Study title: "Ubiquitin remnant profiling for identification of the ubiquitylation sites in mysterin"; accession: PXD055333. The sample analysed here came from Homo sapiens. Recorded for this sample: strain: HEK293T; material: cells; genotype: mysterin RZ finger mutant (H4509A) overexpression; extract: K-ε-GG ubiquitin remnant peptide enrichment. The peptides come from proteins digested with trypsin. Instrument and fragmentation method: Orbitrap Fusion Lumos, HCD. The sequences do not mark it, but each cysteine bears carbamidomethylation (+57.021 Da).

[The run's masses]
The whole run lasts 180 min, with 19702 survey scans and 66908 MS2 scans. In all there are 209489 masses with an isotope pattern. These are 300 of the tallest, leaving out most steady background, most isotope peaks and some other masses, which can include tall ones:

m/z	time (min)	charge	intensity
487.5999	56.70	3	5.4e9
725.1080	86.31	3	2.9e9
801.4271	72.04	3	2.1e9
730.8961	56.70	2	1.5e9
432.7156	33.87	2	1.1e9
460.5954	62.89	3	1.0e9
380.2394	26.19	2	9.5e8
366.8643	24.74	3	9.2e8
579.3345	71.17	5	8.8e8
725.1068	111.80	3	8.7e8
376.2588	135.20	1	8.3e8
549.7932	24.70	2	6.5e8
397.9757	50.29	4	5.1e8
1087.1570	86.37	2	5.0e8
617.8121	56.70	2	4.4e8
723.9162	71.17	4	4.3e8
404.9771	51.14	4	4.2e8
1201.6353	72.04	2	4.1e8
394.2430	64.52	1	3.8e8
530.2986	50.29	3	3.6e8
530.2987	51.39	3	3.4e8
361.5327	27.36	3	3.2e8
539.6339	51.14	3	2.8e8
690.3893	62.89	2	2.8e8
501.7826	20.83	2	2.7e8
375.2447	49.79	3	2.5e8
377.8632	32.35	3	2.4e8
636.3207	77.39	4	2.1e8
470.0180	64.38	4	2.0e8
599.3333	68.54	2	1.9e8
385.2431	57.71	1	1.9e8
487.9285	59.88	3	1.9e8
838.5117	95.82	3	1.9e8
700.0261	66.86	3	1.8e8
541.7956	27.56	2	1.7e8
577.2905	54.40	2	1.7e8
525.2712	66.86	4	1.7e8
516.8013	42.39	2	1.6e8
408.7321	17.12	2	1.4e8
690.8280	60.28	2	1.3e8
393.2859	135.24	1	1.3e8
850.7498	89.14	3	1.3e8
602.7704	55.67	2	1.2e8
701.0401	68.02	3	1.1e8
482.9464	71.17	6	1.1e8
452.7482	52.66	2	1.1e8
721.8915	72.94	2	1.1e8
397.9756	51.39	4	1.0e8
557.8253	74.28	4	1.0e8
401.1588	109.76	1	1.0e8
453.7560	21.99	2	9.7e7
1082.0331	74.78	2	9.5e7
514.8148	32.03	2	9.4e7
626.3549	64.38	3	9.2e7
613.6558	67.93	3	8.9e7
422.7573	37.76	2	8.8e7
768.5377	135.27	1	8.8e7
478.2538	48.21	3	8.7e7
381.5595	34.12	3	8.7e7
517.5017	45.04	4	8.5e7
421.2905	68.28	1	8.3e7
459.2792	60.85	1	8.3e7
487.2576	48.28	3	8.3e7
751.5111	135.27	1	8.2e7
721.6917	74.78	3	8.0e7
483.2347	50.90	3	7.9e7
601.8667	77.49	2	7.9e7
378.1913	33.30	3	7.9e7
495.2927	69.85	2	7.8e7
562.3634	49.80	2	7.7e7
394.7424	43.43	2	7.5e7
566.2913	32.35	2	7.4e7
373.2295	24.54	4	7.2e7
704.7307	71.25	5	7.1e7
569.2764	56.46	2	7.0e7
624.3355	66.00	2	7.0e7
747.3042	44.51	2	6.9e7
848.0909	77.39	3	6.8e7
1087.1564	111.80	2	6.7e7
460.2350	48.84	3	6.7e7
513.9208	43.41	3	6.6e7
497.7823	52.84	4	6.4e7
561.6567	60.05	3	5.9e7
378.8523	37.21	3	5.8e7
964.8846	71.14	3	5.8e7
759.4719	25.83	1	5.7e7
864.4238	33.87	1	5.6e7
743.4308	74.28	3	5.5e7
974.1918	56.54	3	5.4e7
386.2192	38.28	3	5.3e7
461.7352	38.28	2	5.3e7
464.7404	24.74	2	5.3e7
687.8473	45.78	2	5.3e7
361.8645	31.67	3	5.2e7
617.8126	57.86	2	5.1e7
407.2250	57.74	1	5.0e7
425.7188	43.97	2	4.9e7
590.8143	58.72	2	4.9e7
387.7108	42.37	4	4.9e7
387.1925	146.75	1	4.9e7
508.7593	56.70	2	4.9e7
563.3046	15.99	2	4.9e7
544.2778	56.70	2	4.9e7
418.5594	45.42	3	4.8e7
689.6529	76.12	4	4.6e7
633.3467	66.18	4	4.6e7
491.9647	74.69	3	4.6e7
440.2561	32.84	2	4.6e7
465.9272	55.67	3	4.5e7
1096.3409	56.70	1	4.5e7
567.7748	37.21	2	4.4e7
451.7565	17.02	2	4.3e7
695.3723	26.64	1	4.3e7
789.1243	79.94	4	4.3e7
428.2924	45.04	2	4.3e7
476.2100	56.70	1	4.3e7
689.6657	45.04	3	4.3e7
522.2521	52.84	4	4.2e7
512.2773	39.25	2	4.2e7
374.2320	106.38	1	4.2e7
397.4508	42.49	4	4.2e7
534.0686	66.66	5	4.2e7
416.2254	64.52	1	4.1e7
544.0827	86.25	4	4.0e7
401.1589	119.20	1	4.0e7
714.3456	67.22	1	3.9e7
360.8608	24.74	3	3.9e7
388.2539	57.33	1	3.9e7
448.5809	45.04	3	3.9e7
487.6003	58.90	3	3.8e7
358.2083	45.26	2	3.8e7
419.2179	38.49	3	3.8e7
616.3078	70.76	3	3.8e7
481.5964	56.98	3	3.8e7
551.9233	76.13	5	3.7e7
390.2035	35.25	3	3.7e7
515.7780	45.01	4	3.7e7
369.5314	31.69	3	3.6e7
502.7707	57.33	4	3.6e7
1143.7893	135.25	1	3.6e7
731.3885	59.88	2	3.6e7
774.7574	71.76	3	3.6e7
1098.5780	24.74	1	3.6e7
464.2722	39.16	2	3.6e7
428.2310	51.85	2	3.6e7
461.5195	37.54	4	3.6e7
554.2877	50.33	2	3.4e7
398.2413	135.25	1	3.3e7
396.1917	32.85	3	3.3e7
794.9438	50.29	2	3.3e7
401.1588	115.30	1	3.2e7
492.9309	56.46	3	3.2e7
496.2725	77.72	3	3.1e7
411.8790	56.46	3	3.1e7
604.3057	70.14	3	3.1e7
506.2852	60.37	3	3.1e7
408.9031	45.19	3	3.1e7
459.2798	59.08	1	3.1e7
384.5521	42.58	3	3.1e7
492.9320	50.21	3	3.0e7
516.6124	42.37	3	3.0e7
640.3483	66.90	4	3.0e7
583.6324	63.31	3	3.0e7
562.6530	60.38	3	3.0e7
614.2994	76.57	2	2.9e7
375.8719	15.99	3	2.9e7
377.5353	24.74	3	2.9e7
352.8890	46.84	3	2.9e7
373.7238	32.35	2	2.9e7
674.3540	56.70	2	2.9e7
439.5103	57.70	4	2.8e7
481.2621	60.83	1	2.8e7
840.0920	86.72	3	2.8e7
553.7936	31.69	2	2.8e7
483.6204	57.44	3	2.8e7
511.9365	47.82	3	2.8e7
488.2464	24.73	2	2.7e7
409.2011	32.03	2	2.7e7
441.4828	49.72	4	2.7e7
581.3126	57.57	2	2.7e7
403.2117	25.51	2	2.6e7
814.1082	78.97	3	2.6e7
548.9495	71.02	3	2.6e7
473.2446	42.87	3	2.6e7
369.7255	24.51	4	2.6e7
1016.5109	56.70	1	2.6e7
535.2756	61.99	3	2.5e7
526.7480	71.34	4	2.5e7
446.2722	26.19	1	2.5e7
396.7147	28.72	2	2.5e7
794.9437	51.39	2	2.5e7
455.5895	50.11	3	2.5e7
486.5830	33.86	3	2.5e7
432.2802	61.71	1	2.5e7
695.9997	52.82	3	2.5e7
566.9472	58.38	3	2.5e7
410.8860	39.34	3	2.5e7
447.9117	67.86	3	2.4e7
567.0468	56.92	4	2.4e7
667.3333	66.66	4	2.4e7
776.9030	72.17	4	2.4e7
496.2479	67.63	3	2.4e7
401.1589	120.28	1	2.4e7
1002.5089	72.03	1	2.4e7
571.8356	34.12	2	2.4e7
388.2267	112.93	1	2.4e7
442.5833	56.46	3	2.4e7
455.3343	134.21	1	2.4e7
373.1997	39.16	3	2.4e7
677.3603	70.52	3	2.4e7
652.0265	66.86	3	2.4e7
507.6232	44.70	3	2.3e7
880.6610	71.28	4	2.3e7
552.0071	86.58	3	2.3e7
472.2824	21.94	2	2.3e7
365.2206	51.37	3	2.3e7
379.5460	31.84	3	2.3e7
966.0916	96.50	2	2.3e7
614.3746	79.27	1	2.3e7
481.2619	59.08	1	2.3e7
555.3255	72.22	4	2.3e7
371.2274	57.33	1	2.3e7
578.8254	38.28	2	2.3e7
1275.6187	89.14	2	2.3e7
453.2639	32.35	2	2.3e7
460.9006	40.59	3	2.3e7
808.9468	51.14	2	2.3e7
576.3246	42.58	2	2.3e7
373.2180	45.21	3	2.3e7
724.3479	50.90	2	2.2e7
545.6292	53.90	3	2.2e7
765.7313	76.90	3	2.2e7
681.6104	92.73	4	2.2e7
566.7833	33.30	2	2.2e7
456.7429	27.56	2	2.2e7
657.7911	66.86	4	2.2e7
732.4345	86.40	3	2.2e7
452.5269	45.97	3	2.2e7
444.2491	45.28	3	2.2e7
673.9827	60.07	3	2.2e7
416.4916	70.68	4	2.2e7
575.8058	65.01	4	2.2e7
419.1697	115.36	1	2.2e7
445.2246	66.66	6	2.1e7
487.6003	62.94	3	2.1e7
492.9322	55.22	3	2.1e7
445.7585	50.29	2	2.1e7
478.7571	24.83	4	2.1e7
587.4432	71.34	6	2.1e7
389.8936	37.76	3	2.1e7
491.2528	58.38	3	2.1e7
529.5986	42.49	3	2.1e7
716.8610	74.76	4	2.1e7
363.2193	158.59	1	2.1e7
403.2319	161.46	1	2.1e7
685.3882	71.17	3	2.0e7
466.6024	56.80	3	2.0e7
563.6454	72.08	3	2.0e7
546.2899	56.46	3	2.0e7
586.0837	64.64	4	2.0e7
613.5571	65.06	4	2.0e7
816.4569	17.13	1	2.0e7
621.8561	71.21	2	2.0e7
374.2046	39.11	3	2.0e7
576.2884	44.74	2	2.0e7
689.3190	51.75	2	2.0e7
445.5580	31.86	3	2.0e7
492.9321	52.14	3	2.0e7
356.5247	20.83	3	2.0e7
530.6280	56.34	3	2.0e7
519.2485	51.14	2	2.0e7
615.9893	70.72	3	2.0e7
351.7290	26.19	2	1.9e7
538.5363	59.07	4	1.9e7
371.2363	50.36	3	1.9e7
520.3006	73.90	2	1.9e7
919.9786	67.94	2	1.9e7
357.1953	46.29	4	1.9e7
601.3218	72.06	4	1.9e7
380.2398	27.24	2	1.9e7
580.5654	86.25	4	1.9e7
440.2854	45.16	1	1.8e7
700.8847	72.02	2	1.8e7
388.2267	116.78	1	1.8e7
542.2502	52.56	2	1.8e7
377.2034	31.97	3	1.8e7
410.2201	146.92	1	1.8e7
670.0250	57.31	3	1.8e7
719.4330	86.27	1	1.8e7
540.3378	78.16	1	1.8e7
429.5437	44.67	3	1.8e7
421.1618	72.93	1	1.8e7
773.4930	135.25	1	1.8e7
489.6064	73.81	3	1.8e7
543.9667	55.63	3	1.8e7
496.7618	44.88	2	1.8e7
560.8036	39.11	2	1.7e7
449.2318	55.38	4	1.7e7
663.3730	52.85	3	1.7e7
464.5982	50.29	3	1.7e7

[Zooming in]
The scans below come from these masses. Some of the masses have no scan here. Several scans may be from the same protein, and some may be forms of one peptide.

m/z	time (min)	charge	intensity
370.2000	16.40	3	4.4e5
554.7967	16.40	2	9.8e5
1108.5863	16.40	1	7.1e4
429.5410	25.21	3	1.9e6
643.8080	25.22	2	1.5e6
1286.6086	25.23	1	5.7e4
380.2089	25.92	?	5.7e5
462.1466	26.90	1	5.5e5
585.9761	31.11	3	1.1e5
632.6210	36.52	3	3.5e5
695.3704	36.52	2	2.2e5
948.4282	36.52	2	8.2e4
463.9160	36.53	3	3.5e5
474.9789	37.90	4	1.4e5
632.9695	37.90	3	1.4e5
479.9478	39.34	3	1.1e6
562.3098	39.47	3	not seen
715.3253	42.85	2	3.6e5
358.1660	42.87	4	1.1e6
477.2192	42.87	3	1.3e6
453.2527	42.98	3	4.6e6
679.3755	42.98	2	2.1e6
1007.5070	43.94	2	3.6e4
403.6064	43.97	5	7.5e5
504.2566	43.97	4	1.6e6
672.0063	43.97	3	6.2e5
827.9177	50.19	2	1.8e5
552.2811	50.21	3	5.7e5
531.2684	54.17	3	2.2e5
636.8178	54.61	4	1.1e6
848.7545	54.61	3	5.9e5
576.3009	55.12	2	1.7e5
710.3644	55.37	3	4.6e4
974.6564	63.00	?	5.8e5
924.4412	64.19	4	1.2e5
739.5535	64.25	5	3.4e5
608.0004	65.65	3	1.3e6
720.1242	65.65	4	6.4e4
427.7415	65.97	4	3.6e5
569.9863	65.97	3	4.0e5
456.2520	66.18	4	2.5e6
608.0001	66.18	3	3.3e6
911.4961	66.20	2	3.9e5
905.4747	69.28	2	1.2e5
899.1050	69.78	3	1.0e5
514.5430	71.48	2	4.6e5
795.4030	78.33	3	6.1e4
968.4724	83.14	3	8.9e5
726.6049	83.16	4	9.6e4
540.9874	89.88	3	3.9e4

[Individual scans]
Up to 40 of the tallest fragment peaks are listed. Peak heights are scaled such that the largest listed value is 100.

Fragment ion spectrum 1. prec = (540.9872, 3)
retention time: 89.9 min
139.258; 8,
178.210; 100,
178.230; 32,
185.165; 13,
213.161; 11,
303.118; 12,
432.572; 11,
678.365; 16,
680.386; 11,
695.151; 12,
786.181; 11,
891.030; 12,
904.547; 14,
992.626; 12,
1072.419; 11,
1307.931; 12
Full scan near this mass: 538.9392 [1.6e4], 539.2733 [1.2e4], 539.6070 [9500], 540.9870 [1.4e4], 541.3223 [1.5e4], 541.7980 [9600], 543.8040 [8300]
Best hit: VLVYELLLGK(gg)GFR 90%
Source protein: 28S rRNA (cytosine-C(5))-methyltransferase (NSUN5, Q96P11)
Interpreted peaks: {"y5": 678.365, "y7": 904.547, "a2": 185.165, "b2": 213.161}

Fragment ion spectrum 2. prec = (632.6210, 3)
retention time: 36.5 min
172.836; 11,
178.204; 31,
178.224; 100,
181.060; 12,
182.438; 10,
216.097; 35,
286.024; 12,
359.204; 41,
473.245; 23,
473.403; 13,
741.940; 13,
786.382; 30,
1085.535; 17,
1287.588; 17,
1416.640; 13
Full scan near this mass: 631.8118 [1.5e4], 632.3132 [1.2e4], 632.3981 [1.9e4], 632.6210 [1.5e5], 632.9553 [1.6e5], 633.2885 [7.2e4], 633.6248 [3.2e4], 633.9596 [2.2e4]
Best hit: SQTYESDGK(gg)NQANPSR 90%
Source protein: Disintegrin and metalloproteinase domain-containing protein 9 (ADAM9, Q13443)
Interpreted peaks: {"y3": 359.204, "b2": 216.097, "y7": 786.382, "y4": 473.245, "y9": 1085.535, "y11": 1287.588, "y12": 1416.640}

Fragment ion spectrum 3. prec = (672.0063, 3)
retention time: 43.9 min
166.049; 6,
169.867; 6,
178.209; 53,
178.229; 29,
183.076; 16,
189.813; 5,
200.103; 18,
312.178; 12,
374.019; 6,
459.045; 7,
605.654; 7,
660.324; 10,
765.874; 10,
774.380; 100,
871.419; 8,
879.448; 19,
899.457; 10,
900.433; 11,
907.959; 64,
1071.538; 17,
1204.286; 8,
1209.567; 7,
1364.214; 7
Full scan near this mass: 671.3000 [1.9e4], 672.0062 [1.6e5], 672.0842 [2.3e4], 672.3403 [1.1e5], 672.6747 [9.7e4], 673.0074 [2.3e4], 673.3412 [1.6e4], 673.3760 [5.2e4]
Best hit: AQGPLPNQHSLK(gg)GMEHR 90%
Source protein: Angiomotin (AMOT, Q4VCS5)
Interpreted peaks: {"y12(2+)": 774.380, "y15(2+)": 907.959, "y14(2+)": 879.448, "b2": 200.103, "y8": 1071.538, "b2-NH3": 183.076, "y2": 312.178, "y10-NH3(2+)": 660.324, "y6": 871.419}

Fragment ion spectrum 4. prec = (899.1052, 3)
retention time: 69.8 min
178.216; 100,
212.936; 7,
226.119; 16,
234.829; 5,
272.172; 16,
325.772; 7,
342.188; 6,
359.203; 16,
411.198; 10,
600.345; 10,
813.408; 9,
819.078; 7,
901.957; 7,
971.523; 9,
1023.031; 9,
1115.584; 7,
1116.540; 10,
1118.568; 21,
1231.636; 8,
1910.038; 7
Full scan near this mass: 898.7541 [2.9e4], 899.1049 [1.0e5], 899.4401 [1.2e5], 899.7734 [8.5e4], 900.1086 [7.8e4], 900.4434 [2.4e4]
Best hit: (pyro)-QEPQGQEIQSENLIM(ox)EK(gg)QLSPR 90%
Source protein: Angiomotin (AMOT, Q4VCS5)
Interpreted peaks: {"y8": 1118.568, "y3": 359.203, "y2": 272.172, "internal PQGQ": 411.198, "y5": 600.345, "y7": 971.523, "y16(2+)": 1023.031, "y9": 1231.636, "y20(3+)": 819.078, "y14(2+)": 901.957}

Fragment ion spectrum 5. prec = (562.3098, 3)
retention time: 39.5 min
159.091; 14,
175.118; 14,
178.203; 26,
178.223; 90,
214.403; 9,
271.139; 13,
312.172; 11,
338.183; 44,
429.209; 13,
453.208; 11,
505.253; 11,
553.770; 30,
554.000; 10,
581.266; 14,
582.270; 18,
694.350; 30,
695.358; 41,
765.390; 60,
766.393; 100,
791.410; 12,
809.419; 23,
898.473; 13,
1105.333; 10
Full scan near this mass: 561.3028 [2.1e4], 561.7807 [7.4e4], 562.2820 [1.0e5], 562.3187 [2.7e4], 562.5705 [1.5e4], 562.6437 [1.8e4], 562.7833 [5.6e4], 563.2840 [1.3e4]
Best hit: no peptide assigned

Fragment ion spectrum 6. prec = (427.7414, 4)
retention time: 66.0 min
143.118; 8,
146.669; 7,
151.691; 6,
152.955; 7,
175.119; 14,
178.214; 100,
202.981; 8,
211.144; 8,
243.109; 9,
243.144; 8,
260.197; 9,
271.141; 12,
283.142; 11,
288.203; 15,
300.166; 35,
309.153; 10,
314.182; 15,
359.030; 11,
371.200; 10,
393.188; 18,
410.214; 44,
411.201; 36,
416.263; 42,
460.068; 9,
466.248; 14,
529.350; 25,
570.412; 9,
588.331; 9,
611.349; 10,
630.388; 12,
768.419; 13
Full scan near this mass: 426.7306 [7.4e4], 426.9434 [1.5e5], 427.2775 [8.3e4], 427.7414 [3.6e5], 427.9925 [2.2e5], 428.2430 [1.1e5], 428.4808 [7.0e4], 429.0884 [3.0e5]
Best hit: KKPLDGEYFTLQIR 99%
Source protein: Cellular tumor antigen p53 (TP53, P04637)
Interpreted peaks: {"y3": 416.263, "y4": 529.350, "y2": 288.203, "b8(2+)": 466.248, "y1": 175.119, "b7": 768.419, "y5": 630.388}

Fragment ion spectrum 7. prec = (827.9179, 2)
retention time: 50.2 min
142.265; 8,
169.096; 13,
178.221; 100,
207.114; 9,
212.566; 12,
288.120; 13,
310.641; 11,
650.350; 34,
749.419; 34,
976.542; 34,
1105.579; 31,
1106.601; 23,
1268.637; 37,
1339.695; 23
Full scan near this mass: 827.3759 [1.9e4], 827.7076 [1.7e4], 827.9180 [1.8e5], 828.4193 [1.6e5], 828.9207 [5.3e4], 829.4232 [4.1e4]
Best hit: VSEAYENLVK(gg)SSSK 85% / VSEAYENLVKSSSK(gg) 5%
Source protein: Angiomotin (AMOT, Q4VCS5)
Interpreted peaks (top candidate): {"y10": 1268.637, "y8": 976.542, "y6": 749.419, "y5": 650.350, "y9": 1105.579, "y11": 1339.695, "internal SEA": 288.120, "b2-H2O": 169.096}

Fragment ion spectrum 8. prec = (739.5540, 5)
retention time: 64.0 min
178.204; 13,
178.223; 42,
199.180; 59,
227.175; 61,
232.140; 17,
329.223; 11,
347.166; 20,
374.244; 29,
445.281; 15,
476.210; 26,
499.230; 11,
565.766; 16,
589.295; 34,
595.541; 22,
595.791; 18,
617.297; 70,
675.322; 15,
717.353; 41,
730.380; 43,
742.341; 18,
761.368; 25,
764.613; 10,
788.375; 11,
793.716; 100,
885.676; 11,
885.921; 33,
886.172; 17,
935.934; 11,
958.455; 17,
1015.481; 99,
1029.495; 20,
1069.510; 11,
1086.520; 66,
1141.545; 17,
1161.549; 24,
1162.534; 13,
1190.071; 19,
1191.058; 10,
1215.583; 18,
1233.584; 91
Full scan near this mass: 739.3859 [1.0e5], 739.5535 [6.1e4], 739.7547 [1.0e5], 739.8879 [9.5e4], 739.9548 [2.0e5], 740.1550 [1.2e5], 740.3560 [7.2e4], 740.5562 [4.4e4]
Best hit: GPPPEYPFK(gg)GMPPQSVVCKPQEPGHFYSEHR 60% / anything else 40%
Source protein: Angiomotin (AMOT, Q4VCS5), if the peptide is right
Interpreted peaks: {"y20(3+)": 793.716, "y19(3+)": 761.368, "y20(2+)": 1190.071, "y12(2+)": 742.341, "y19(2+)": 1141.545, "y15(2+)": 935.934}

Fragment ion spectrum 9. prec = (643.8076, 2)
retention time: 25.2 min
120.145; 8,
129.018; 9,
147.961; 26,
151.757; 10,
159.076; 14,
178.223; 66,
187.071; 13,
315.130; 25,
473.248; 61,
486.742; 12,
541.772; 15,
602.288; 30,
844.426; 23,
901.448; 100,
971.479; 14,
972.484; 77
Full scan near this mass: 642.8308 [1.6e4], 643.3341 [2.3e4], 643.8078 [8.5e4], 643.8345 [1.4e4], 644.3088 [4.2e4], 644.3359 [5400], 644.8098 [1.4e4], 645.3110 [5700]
Best hit: DAQAGK(gg)EPGGSR 99%
Source protein: Cellular tumor antigen p53 (TP53, P04637)
Interpreted peaks: {"y8": 901.448, "y9": 972.484, "y5": 473.248, "y6": 602.288, "b3": 315.130, "y7": 844.426, "y10-H2O(2+)": 541.772, "a2": 159.076, "b2": 187.071, "y9(2+)": 486.742}

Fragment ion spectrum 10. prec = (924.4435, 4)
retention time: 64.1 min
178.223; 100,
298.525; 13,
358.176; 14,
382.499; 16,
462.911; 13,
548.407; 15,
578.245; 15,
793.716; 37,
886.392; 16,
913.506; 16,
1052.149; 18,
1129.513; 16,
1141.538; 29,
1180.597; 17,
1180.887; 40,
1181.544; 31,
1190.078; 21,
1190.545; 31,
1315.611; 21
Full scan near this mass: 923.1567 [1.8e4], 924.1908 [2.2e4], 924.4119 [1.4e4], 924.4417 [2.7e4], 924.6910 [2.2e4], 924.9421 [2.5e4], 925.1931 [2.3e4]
Best hit: GPPPEYPFK(gg)GMPPQSVVCKPQEPGHFYSEHR with an M+1 precursor 60% / anything else 40%
Source protein: Angiomotin (AMOT, Q4VCS5), if the peptide is right
Interpreted peaks: {"y20(3+)": 793.716, "y20-NH3(2+)": 1181.544, "y19(2+)": 1141.538, "y20(2+)": 1190.078, "b11": 1315.611, "y14(2+)": 886.392, "y9": 1129.513}

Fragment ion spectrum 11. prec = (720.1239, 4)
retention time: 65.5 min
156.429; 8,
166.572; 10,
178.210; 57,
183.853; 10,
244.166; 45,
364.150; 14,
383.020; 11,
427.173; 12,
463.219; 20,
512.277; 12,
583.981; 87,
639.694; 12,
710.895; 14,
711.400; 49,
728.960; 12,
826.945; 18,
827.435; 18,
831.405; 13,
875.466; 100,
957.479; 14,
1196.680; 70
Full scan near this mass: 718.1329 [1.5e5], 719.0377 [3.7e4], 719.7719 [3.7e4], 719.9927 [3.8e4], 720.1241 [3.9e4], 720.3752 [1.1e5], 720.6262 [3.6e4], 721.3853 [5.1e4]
Best hit: AEYVPSTPSPVPPSTPLLSAHSK(gg)TGSR 60% / anything else 40%
Source protein: Angiomotin (AMOT, Q4VCS5), if the peptide is right
Interpreted peaks: {"y16(2+)": 875.466, "y16(3+)": 583.981, "b4": 463.219, "y15(2+)": 826.945, "b3": 364.150, "y8": 957.479}

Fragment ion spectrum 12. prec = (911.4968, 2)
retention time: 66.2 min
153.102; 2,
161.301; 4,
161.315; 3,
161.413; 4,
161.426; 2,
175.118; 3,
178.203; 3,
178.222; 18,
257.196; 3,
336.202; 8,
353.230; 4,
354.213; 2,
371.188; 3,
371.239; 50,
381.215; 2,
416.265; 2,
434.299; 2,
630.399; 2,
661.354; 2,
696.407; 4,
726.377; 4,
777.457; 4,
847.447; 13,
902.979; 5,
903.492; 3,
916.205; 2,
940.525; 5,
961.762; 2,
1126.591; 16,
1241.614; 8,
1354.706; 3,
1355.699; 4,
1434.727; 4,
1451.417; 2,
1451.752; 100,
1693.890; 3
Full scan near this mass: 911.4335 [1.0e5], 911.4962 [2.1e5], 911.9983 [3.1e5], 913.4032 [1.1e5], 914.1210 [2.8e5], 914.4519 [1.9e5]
Compared with scan 6, the neutral mass is about 114.04 Da heavier. Recurring here: scan 6's y1, y3 and y5.
Best hit: KK(gg)PLDGEYFTLQIR 95%
Source protein: Cellular tumor antigen p53 (TP53, P04637)
Interpreted peaks: {"y12": 1451.752, "b2": 371.239, "y9": 1126.591, "y13(2+)": 847.447, "y10": 1241.614, "p-NH3(2+)": 902.979, "y7": 940.525, "b2-H2O": 353.230, "y11 13C": 1355.699, "y12(2+)": 726.377, "y6": 777.457, "y12-NH3": 1434.727, "b5": 696.407, "y1": 175.118, "y13": 1693.890, "y11": 1354.706, "y5": 630.399, "y3": 416.265, "b2-NH3": 354.213}

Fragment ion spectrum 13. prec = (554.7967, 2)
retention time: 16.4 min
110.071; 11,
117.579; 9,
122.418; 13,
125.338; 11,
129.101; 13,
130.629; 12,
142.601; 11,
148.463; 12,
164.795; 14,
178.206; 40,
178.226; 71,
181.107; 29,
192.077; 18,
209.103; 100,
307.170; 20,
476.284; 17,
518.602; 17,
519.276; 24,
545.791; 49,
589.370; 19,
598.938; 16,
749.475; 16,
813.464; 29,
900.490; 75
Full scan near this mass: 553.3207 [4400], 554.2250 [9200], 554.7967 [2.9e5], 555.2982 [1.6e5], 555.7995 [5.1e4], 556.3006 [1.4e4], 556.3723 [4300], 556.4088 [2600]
Best hit: AHSSHLK(gg)SK 90% / AHSSHLKSK(gg) 5%
Source protein: Cellular tumor antigen p53 (TP53, P04637)
Interpreted peaks (top candidate): {"b2": 209.103, "y7": 900.490, "p-H2O(2+)": 545.791, "y6": 813.464, "a2": 181.107, "y8(2+)": 519.276, "y4": 589.370, "y3": 476.284, "y1-H2O": 129.101, "imm H": 110.071}

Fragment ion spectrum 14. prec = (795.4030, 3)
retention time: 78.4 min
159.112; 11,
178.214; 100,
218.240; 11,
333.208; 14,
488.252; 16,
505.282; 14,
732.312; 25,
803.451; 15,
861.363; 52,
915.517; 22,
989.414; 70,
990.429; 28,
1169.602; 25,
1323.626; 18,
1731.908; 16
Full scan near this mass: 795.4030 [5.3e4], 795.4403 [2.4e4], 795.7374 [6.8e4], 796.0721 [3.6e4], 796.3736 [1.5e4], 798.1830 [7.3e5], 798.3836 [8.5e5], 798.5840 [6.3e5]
Best hit: SVLK(gg)AIEQADLLQEEDESPR 90%
Source protein: AP-1 complex subunit sigma-1A (AP1S1, P61966)
Interpreted peaks: {"y8": 989.414, "y7": 861.363, "b10": 1169.602, "y6": 732.312, "y4": 488.252, "a2": 159.112}

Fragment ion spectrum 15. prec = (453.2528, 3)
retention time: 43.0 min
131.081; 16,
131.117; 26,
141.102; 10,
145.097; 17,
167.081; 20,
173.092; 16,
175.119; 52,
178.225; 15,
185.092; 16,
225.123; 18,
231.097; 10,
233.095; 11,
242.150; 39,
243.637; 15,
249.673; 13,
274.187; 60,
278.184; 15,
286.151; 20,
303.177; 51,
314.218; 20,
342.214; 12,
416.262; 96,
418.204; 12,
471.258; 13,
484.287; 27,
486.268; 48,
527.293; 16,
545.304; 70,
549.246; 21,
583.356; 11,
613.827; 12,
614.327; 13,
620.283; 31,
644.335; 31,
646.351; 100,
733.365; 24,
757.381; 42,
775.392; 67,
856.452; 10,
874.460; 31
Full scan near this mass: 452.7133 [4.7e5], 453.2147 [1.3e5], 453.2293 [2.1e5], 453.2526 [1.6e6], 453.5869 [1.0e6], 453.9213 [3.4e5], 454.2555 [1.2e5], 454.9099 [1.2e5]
Best hit: LQK(gg)VETEIQR 99%
Source protein: Angiomotin (AMOT, Q4VCS5)
Interpreted peaks: {"y5": 646.351, "y3": 416.262, "y4": 545.304, "y6": 775.392, "y1": 175.119, "y2": 303.177, "y6-H2O": 757.381, "b2": 242.150, "y7": 874.460, "b3": 484.287, "internal K(gg)V-CO": 314.218, "y2-NH3": 286.151, "b2-NH3": 225.123, "y4-H2O": 527.293, "y9-H2O(2+) 13C": 614.327, "internal K(gg)VE": 471.258, "internal K(gg)V": 342.214, "y9-H2O(2+)": 613.827, "b4": 583.356, "internal ET": 231.097, "y7-H2O": 856.452}

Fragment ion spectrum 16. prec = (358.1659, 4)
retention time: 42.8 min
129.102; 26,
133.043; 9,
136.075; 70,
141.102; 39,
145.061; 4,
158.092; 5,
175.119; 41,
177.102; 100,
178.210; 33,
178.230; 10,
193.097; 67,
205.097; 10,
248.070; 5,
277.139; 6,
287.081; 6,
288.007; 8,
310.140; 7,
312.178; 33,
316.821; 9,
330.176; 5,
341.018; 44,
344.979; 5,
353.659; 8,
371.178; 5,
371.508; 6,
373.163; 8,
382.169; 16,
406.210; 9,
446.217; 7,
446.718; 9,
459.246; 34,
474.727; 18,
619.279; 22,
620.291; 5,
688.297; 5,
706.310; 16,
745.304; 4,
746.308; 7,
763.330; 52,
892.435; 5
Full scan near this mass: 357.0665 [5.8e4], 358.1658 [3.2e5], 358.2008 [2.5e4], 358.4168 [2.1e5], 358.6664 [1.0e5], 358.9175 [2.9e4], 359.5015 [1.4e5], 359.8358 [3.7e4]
Best hit: GFGYK(gg)GSCFHR 99%
Source protein: Peptidyl-prolyl cis-trans isomerase A (PPIA, P62937)
Interpreted peaks: {"a2": 177.102, "imm Y": 136.075, "y6": 763.330, "y1": 175.119, "y3": 459.246, "y2": 312.178, "y4": 619.279, "y5": 706.310, "y6(2+)": 382.169, "b2": 205.097, "internal YK(gg)": 406.210, "imm C(cam)": 133.043, "y6-H2O(2+)": 373.163, "y5(2+)": 353.659, "y6-NH3": 746.308, "y4(2+)": 310.140, "y1-NH3": 158.092, "y5-H2O": 688.297, "internal SC": 248.070, "internal GS": 145.061}

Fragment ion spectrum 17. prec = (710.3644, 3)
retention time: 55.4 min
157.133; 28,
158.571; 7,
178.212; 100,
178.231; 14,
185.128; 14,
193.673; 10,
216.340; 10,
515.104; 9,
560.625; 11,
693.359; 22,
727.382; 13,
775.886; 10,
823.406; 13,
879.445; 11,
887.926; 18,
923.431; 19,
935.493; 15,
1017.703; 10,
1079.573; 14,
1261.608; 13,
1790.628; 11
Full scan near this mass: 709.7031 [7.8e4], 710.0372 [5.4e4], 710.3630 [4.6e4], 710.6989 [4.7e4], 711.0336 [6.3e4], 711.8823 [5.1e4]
Best hit: AIVAGDQNVEYK(gg)GTVWHK 90%
Source protein: Four and a half LIM domains protein 1 (FHL1, Q13642)
Interpreted peaks: {"a2": 157.133, "y15(2+)": 923.431, "y14(2+)": 887.926, "b2": 185.128, "y6": 727.382, "y9": 1261.608}

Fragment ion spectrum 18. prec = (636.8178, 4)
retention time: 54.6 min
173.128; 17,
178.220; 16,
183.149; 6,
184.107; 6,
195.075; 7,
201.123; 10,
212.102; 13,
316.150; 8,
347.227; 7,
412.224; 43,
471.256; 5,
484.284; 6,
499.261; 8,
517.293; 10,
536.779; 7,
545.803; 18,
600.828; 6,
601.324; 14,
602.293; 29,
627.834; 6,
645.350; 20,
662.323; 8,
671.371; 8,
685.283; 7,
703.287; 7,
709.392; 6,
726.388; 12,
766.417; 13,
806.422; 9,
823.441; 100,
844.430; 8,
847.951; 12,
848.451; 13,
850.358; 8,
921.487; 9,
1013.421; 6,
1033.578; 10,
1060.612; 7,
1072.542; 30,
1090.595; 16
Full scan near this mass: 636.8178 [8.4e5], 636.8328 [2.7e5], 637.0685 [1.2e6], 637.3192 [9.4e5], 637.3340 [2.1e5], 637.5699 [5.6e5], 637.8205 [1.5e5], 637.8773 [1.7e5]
Best hit: NPTSSSEFYK(gg)AQGPLPNQHSLK 99%
Source protein: Angiomotin (AMOT, Q4VCS5)
Interpreted peaks: {"y7": 823.441, "y7(2+)": 412.224, "y12(2+)": 645.350, "y10(2+)": 545.803, "internal SL-CO": 173.128, "y10": 1090.595, "y11-NH3(2+)": 601.324, "y13(2+)": 766.417, "y14(2+) 13C": 848.451, "b2": 212.102, "y6": 726.388, "y14(2+)": 847.951, "y9(2+)": 517.293, "internal SL": 201.123, "y9": 1033.578, "y15(2+)": 921.487, "y7-NH3": 806.422, "b8": 850.358, "internal K(gg)AQG": 499.261, "b7": 703.287, "b2-NH3": 195.075, "y3": 347.227, "b7-H2O": 685.283, "b9": 1013.421, "y4": 484.284, "a2": 184.107, "y11-H2O(2+)": 600.828}

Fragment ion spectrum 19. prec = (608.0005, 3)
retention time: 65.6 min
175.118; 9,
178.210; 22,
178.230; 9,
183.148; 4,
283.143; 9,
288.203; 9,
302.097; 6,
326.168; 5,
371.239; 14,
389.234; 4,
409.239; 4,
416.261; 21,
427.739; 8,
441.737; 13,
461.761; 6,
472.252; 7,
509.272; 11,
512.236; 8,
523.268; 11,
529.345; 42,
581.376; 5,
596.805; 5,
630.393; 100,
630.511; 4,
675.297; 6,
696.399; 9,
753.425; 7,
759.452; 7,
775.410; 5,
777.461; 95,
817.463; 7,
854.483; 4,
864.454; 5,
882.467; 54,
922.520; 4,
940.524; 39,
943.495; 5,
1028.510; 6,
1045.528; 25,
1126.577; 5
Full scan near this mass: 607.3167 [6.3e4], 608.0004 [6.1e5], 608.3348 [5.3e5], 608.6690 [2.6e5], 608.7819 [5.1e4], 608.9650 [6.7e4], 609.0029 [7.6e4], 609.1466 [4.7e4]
The same neutral mass as scan 12, at another charge. The peaks in common include scan 12's b2, b5, y1, y3, y5, y6 and y7.
Best hit: KK(gg)PLDGEYFTLQIR 50% / K(gg)KPLDGEYFTLQIR 45%
Source protein: Cellular tumor antigen p53 (TP53, P04637)
Interpreted peaks (top candidate): {"y5": 630.393, "y6": 777.461, "b7": 882.467, "y4": 529.345, "y7": 940.524, "b8": 1045.528, "y3": 416.261, "b2": 371.239, "b7(2+)": 441.737, "b8(2+)": 523.268, "y1": 175.118, "b5": 696.399, "y2": 288.203, "internal PLDGE": 512.236, "b6": 753.425, "y6-H2O": 759.452, "internal DGE": 302.097, "internal PLDGEY": 675.297, "b8-NH3": 1028.510, "y7-H2O(2+)": 461.761, "b7-H2O": 864.454, "b4": 581.376, "b9(2+)": 596.805, "internal PLD": 326.168, "y6(2+)": 389.234, "y7-H2O": 922.520}

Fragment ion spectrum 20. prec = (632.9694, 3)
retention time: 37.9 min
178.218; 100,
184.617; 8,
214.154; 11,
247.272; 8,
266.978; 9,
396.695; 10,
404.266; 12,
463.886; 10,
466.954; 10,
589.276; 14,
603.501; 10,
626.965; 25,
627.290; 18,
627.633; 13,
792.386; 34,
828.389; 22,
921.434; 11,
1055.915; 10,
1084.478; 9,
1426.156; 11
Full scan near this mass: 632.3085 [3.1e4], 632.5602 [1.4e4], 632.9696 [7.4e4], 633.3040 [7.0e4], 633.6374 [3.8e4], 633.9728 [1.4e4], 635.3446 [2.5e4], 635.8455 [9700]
Best hit: QLAEK(gg)EYEGSEDTRK 90%
Source protein: Angiomotin (AMOT, Q4VCS5)
Interpreted peaks: {"y7": 792.386, "p-H2O(3+)": 626.965, "y13(2+)": 828.389, "p-NH3(3+)": 627.290, "y3": 404.266, "a2": 214.154, "y8": 921.434, "y7(2+)": 396.695, "y9": 1084.478}

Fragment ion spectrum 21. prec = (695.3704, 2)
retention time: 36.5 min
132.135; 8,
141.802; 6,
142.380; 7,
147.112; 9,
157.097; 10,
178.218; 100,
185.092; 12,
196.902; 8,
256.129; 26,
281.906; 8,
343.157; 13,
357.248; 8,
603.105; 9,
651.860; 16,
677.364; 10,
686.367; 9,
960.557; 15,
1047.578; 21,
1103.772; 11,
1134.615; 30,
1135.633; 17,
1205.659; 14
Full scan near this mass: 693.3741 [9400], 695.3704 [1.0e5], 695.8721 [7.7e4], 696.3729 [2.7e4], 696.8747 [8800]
Best hit: SPASSSSK(gg)NLAVK 95%
Source protein: E3 ubiquitin-protein ligase RAD18 (RAD18, Q9NS91)
Interpreted peaks: {"y10": 1134.615, "b3": 256.129, "y9": 1047.578, "y12(2+)": 651.860, "y8": 960.557, "y11": 1205.659, "b4": 343.157, "b2": 185.092, "a2": 157.097, "p-H2O(2+)": 686.367, "y1": 147.112}

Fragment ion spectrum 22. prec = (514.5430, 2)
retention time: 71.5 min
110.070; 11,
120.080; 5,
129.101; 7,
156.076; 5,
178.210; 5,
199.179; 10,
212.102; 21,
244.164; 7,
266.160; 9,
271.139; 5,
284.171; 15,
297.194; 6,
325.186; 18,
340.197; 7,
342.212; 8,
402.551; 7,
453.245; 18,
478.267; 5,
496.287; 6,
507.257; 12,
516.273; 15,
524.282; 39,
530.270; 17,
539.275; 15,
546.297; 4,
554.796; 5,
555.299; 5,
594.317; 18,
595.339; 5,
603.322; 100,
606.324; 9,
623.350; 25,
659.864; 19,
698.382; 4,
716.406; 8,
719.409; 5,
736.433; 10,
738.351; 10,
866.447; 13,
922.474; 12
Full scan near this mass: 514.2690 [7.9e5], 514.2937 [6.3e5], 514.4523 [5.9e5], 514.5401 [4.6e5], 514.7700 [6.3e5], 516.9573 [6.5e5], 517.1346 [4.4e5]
Best hit: unidentified

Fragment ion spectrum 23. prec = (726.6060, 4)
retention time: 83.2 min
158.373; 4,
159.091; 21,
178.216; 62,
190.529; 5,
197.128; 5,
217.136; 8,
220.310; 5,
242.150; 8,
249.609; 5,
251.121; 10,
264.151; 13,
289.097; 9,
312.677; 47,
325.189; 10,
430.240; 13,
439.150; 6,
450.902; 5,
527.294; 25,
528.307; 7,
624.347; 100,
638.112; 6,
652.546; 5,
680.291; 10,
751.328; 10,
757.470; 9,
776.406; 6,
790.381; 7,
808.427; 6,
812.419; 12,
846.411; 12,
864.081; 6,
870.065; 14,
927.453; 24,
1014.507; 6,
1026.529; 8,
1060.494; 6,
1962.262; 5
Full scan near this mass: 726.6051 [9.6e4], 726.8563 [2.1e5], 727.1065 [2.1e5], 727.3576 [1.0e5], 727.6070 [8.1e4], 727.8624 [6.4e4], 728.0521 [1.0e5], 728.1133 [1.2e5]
Best hit: MFCQLAK(gg)TCPVQLWVDSTPPPGTR 90%
Source protein: Cellular tumor antigen p53 (TP53, P04637)
Interpreted peaks: {"y6": 624.347, "y6(2+)": 312.677, "y5": 527.294, "y9": 927.453, "imm W": 159.091, "y5(2+)": 264.151, "y4": 430.240, "y8": 812.419, "b13(2+)": 846.411, "b5": 680.291, "b6": 751.328, "a2": 251.121, "internal PVQ": 325.189, "internal CQ": 289.097, "y10": 1026.529, "internal QL": 242.150, "b3": 439.150, "internal PV": 197.128}

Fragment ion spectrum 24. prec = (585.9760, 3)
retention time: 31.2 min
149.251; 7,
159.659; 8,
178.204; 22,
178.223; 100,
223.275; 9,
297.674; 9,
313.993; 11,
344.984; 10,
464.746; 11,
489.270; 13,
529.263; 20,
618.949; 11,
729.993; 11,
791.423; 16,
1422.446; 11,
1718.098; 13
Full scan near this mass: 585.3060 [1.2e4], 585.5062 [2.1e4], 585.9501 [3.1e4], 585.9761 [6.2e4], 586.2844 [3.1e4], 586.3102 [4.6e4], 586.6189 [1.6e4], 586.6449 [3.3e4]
Best hit: K(gg)KGEPHHELPPGSTK 65% / KK(gg)GEPHHELPPGSTK 25%
Source protein: Cellular tumor antigen p53 (TP53, P04637)
Interpreted peaks (top candidate): {"b8(2+)": 529.263, "b6": 791.423, "y5": 489.270, "b7(2+)": 464.746}

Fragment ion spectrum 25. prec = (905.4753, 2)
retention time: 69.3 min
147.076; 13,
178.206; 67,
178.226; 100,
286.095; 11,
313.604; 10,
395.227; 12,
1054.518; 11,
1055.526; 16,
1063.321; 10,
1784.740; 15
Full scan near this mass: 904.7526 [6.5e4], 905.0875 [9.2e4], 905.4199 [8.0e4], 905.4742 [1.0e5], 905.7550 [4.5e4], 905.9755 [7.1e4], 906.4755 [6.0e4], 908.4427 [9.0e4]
Best hit: LEASK(gg)LNESVMVFTK 60% / anything else 40%
Source protein: E3 ubiquitin-protein ligase RAD18 (RAD18, Q9NS91), if the peptide is right
Interpreted peaks: {"y3": 395.227, "y9": 1054.518}

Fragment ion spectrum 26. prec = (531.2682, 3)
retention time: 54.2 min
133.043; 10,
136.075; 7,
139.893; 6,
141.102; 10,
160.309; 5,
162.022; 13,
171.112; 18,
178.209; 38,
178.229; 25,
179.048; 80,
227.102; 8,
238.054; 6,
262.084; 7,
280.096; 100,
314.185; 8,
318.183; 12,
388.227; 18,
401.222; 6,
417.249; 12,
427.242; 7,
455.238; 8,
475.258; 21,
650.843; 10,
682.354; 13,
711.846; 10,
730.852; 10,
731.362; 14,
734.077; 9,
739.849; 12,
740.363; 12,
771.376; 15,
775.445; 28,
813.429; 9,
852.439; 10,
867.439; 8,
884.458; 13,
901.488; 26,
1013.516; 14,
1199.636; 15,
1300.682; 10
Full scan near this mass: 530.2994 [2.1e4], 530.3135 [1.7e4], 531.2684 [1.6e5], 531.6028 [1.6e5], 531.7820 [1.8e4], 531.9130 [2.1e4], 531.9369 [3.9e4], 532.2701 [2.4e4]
Best hit: LGFLHSGTAK(gg)SVTC 99%
Source protein: Cellular tumor antigen p53 (TP53, P04637)
Interpreted peaks: {"y2": 280.096, "y1": 179.048, "b2": 171.112, "b9": 884.458, "b3": 318.183, "y13(2+)": 739.849, "imm C(cam)": 133.043, "y13-H2O(2+)": 730.852, "b8": 813.429, "internal GFLH": 455.238, "y2-H2O": 262.084}

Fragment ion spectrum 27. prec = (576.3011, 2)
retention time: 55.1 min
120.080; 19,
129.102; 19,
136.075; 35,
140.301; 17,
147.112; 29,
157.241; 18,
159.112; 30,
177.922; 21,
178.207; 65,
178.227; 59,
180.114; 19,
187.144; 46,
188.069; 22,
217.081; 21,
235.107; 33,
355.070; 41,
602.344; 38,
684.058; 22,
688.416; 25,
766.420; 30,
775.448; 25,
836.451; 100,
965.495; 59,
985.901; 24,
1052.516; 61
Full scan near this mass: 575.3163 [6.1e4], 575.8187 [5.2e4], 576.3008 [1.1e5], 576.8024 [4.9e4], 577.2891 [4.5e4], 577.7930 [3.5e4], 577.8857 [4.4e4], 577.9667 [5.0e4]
Relative to scan 7, the neutral mass is about 503.23 Da lighter. Shifted by that mass: that scan's y5 to 147.112 (y1 here), y9 to 602.344 (y5 here), y11 to 836.451 (y7 here).
Best hit: VSEAYENLVK 99%
Source protein: Angiomotin (AMOT, Q4VCS5)
Interpreted peaks: {"y7": 836.451, "y9": 1052.516, "y8": 965.495, "y5": 602.344, "imm Y": 136.075, "internal AY": 235.107, "a2": 159.112, "y1": 147.112, "internal SE": 217.081, "y1-H2O": 129.102}

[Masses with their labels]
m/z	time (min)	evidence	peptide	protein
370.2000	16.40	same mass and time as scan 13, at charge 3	AHSSHLK(gg)SK (site uncertain)	TP53
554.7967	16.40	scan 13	AHSSHLK(gg)SK (site uncertain)	TP53
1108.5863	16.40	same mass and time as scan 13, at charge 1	AHSSHLK(gg)SK (site uncertain)	TP53
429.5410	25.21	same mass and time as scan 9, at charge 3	DAQAGK(gg)EPGGSR	TP53
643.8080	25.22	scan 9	DAQAGK(gg)EPGGSR	TP53
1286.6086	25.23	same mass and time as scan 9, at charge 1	DAQAGK(gg)EPGGSR	TP53
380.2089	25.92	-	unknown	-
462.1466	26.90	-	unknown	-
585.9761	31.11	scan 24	K(gg)KGEPHHELPPGSTK (site uncertain)	TP53
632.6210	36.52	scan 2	SQTYESDGK(gg)NQANPSR	ADAM9
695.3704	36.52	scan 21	SPASSSSK(gg)NLAVK	RAD18
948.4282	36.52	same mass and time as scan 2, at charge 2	SQTYESDGK(gg)NQANPSR	ADAM9
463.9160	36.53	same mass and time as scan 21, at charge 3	SPASSSSK(gg)NLAVK	RAD18
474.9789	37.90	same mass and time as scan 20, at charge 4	QLAEK(gg)EYEGSEDTRK	AMOT
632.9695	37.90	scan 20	QLAEK(gg)EYEGSEDTRK	AMOT
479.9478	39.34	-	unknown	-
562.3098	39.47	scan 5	unknown	-
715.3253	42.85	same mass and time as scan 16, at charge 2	GFGYK(gg)GSCFHR	PPIA
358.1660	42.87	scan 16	GFGYK(gg)GSCFHR	PPIA
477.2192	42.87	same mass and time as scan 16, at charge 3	GFGYK(gg)GSCFHR	PPIA
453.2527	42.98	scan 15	LQK(gg)VETEIQR	AMOT
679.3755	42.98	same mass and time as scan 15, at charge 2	LQK(gg)VETEIQR	AMOT
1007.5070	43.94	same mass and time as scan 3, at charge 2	AQGPLPNQHSLK(gg)GMEHR	AMOT
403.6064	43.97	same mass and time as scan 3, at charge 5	AQGPLPNQHSLK(gg)GMEHR	AMOT
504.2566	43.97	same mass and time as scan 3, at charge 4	AQGPLPNQHSLK(gg)GMEHR	AMOT
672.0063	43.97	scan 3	AQGPLPNQHSLK(gg)GMEHR	AMOT
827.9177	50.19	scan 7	VSEAYENLVK(gg)SSSK (site uncertain)	AMOT
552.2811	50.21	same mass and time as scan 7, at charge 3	VSEAYENLVK(gg)SSSK (site uncertain)	AMOT
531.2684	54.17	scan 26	LGFLHSGTAK(gg)SVTC	TP53
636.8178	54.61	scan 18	NPTSSSEFYK(gg)AQGPLPNQHSLK	AMOT
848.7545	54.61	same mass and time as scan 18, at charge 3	NPTSSSEFYK(gg)AQGPLPNQHSLK	AMOT
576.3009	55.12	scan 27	VSEAYENLVK	AMOT
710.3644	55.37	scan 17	AIVAGDQNVEYK(gg)GTVWHK	FHL1
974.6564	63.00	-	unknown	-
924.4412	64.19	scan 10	GPPPEYPFK(gg)GMPPQSVVCKPQEPGHFYSEHR with an M+1 precursor (uncertain)	AMOT, if the peptide is right
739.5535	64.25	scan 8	GPPPEYPFK(gg)GMPPQSVVCKPQEPGHFYSEHR (uncertain)	AMOT, if the peptide is right
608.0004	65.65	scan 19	KK(gg)PLDGEYFTLQIR (site uncertain)	TP53
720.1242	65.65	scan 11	AEYVPSTPSPVPPSTPLLSAHSK(gg)TGSR (uncertain)	AMOT, if the peptide is right
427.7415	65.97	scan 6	KKPLDGEYFTLQIR	TP53
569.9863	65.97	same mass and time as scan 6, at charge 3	KKPLDGEYFTLQIR	TP53
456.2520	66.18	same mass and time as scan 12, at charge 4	KK(gg)PLDGEYFTLQIR	TP53
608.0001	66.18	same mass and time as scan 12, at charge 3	KK(gg)PLDGEYFTLQIR	TP53
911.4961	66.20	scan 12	KK(gg)PLDGEYFTLQIR	TP53
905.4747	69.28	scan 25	LEASK(gg)LNESVMVFTK (uncertain)	RAD18, if the peptide is right
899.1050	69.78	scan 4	(pyro)-QEPQGQEIQSENLIM(ox)EK(gg)QLSPR	AMOT
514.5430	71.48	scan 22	unknown	-
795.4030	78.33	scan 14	SVLK(gg)AIEQADLLQEEDESPR	AP1S1
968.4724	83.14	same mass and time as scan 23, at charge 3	MFCQLAK(gg)TCPVQLWVDSTPPPGTR	TP53
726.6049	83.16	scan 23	MFCQLAK(gg)TCPVQLWVDSTPPPGTR	TP53
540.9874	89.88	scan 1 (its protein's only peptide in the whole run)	VLVYELLLGK(gg)GFR	NSUN5 (rests on one peptide)

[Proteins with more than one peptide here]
- Scans 3, 4, 7, 15, 18, 20 and 27: 7 peptides of Angiomotin (AMOT, Q4VCS5). These scans cover residues 78-99, 210-236, 462-485 and 521-535 of its 1084 residues. Scans 8, 10 and 11 may belong here too.
- Scans 6, 9, 12, 13, 19, 23, 24 and 26: 6 peptides of Cellular tumor antigen p53 (TP53, P04637). These scans cover residues 111-124, 133-156, 291-305, 320-333 and 352-372 of its 393 residues.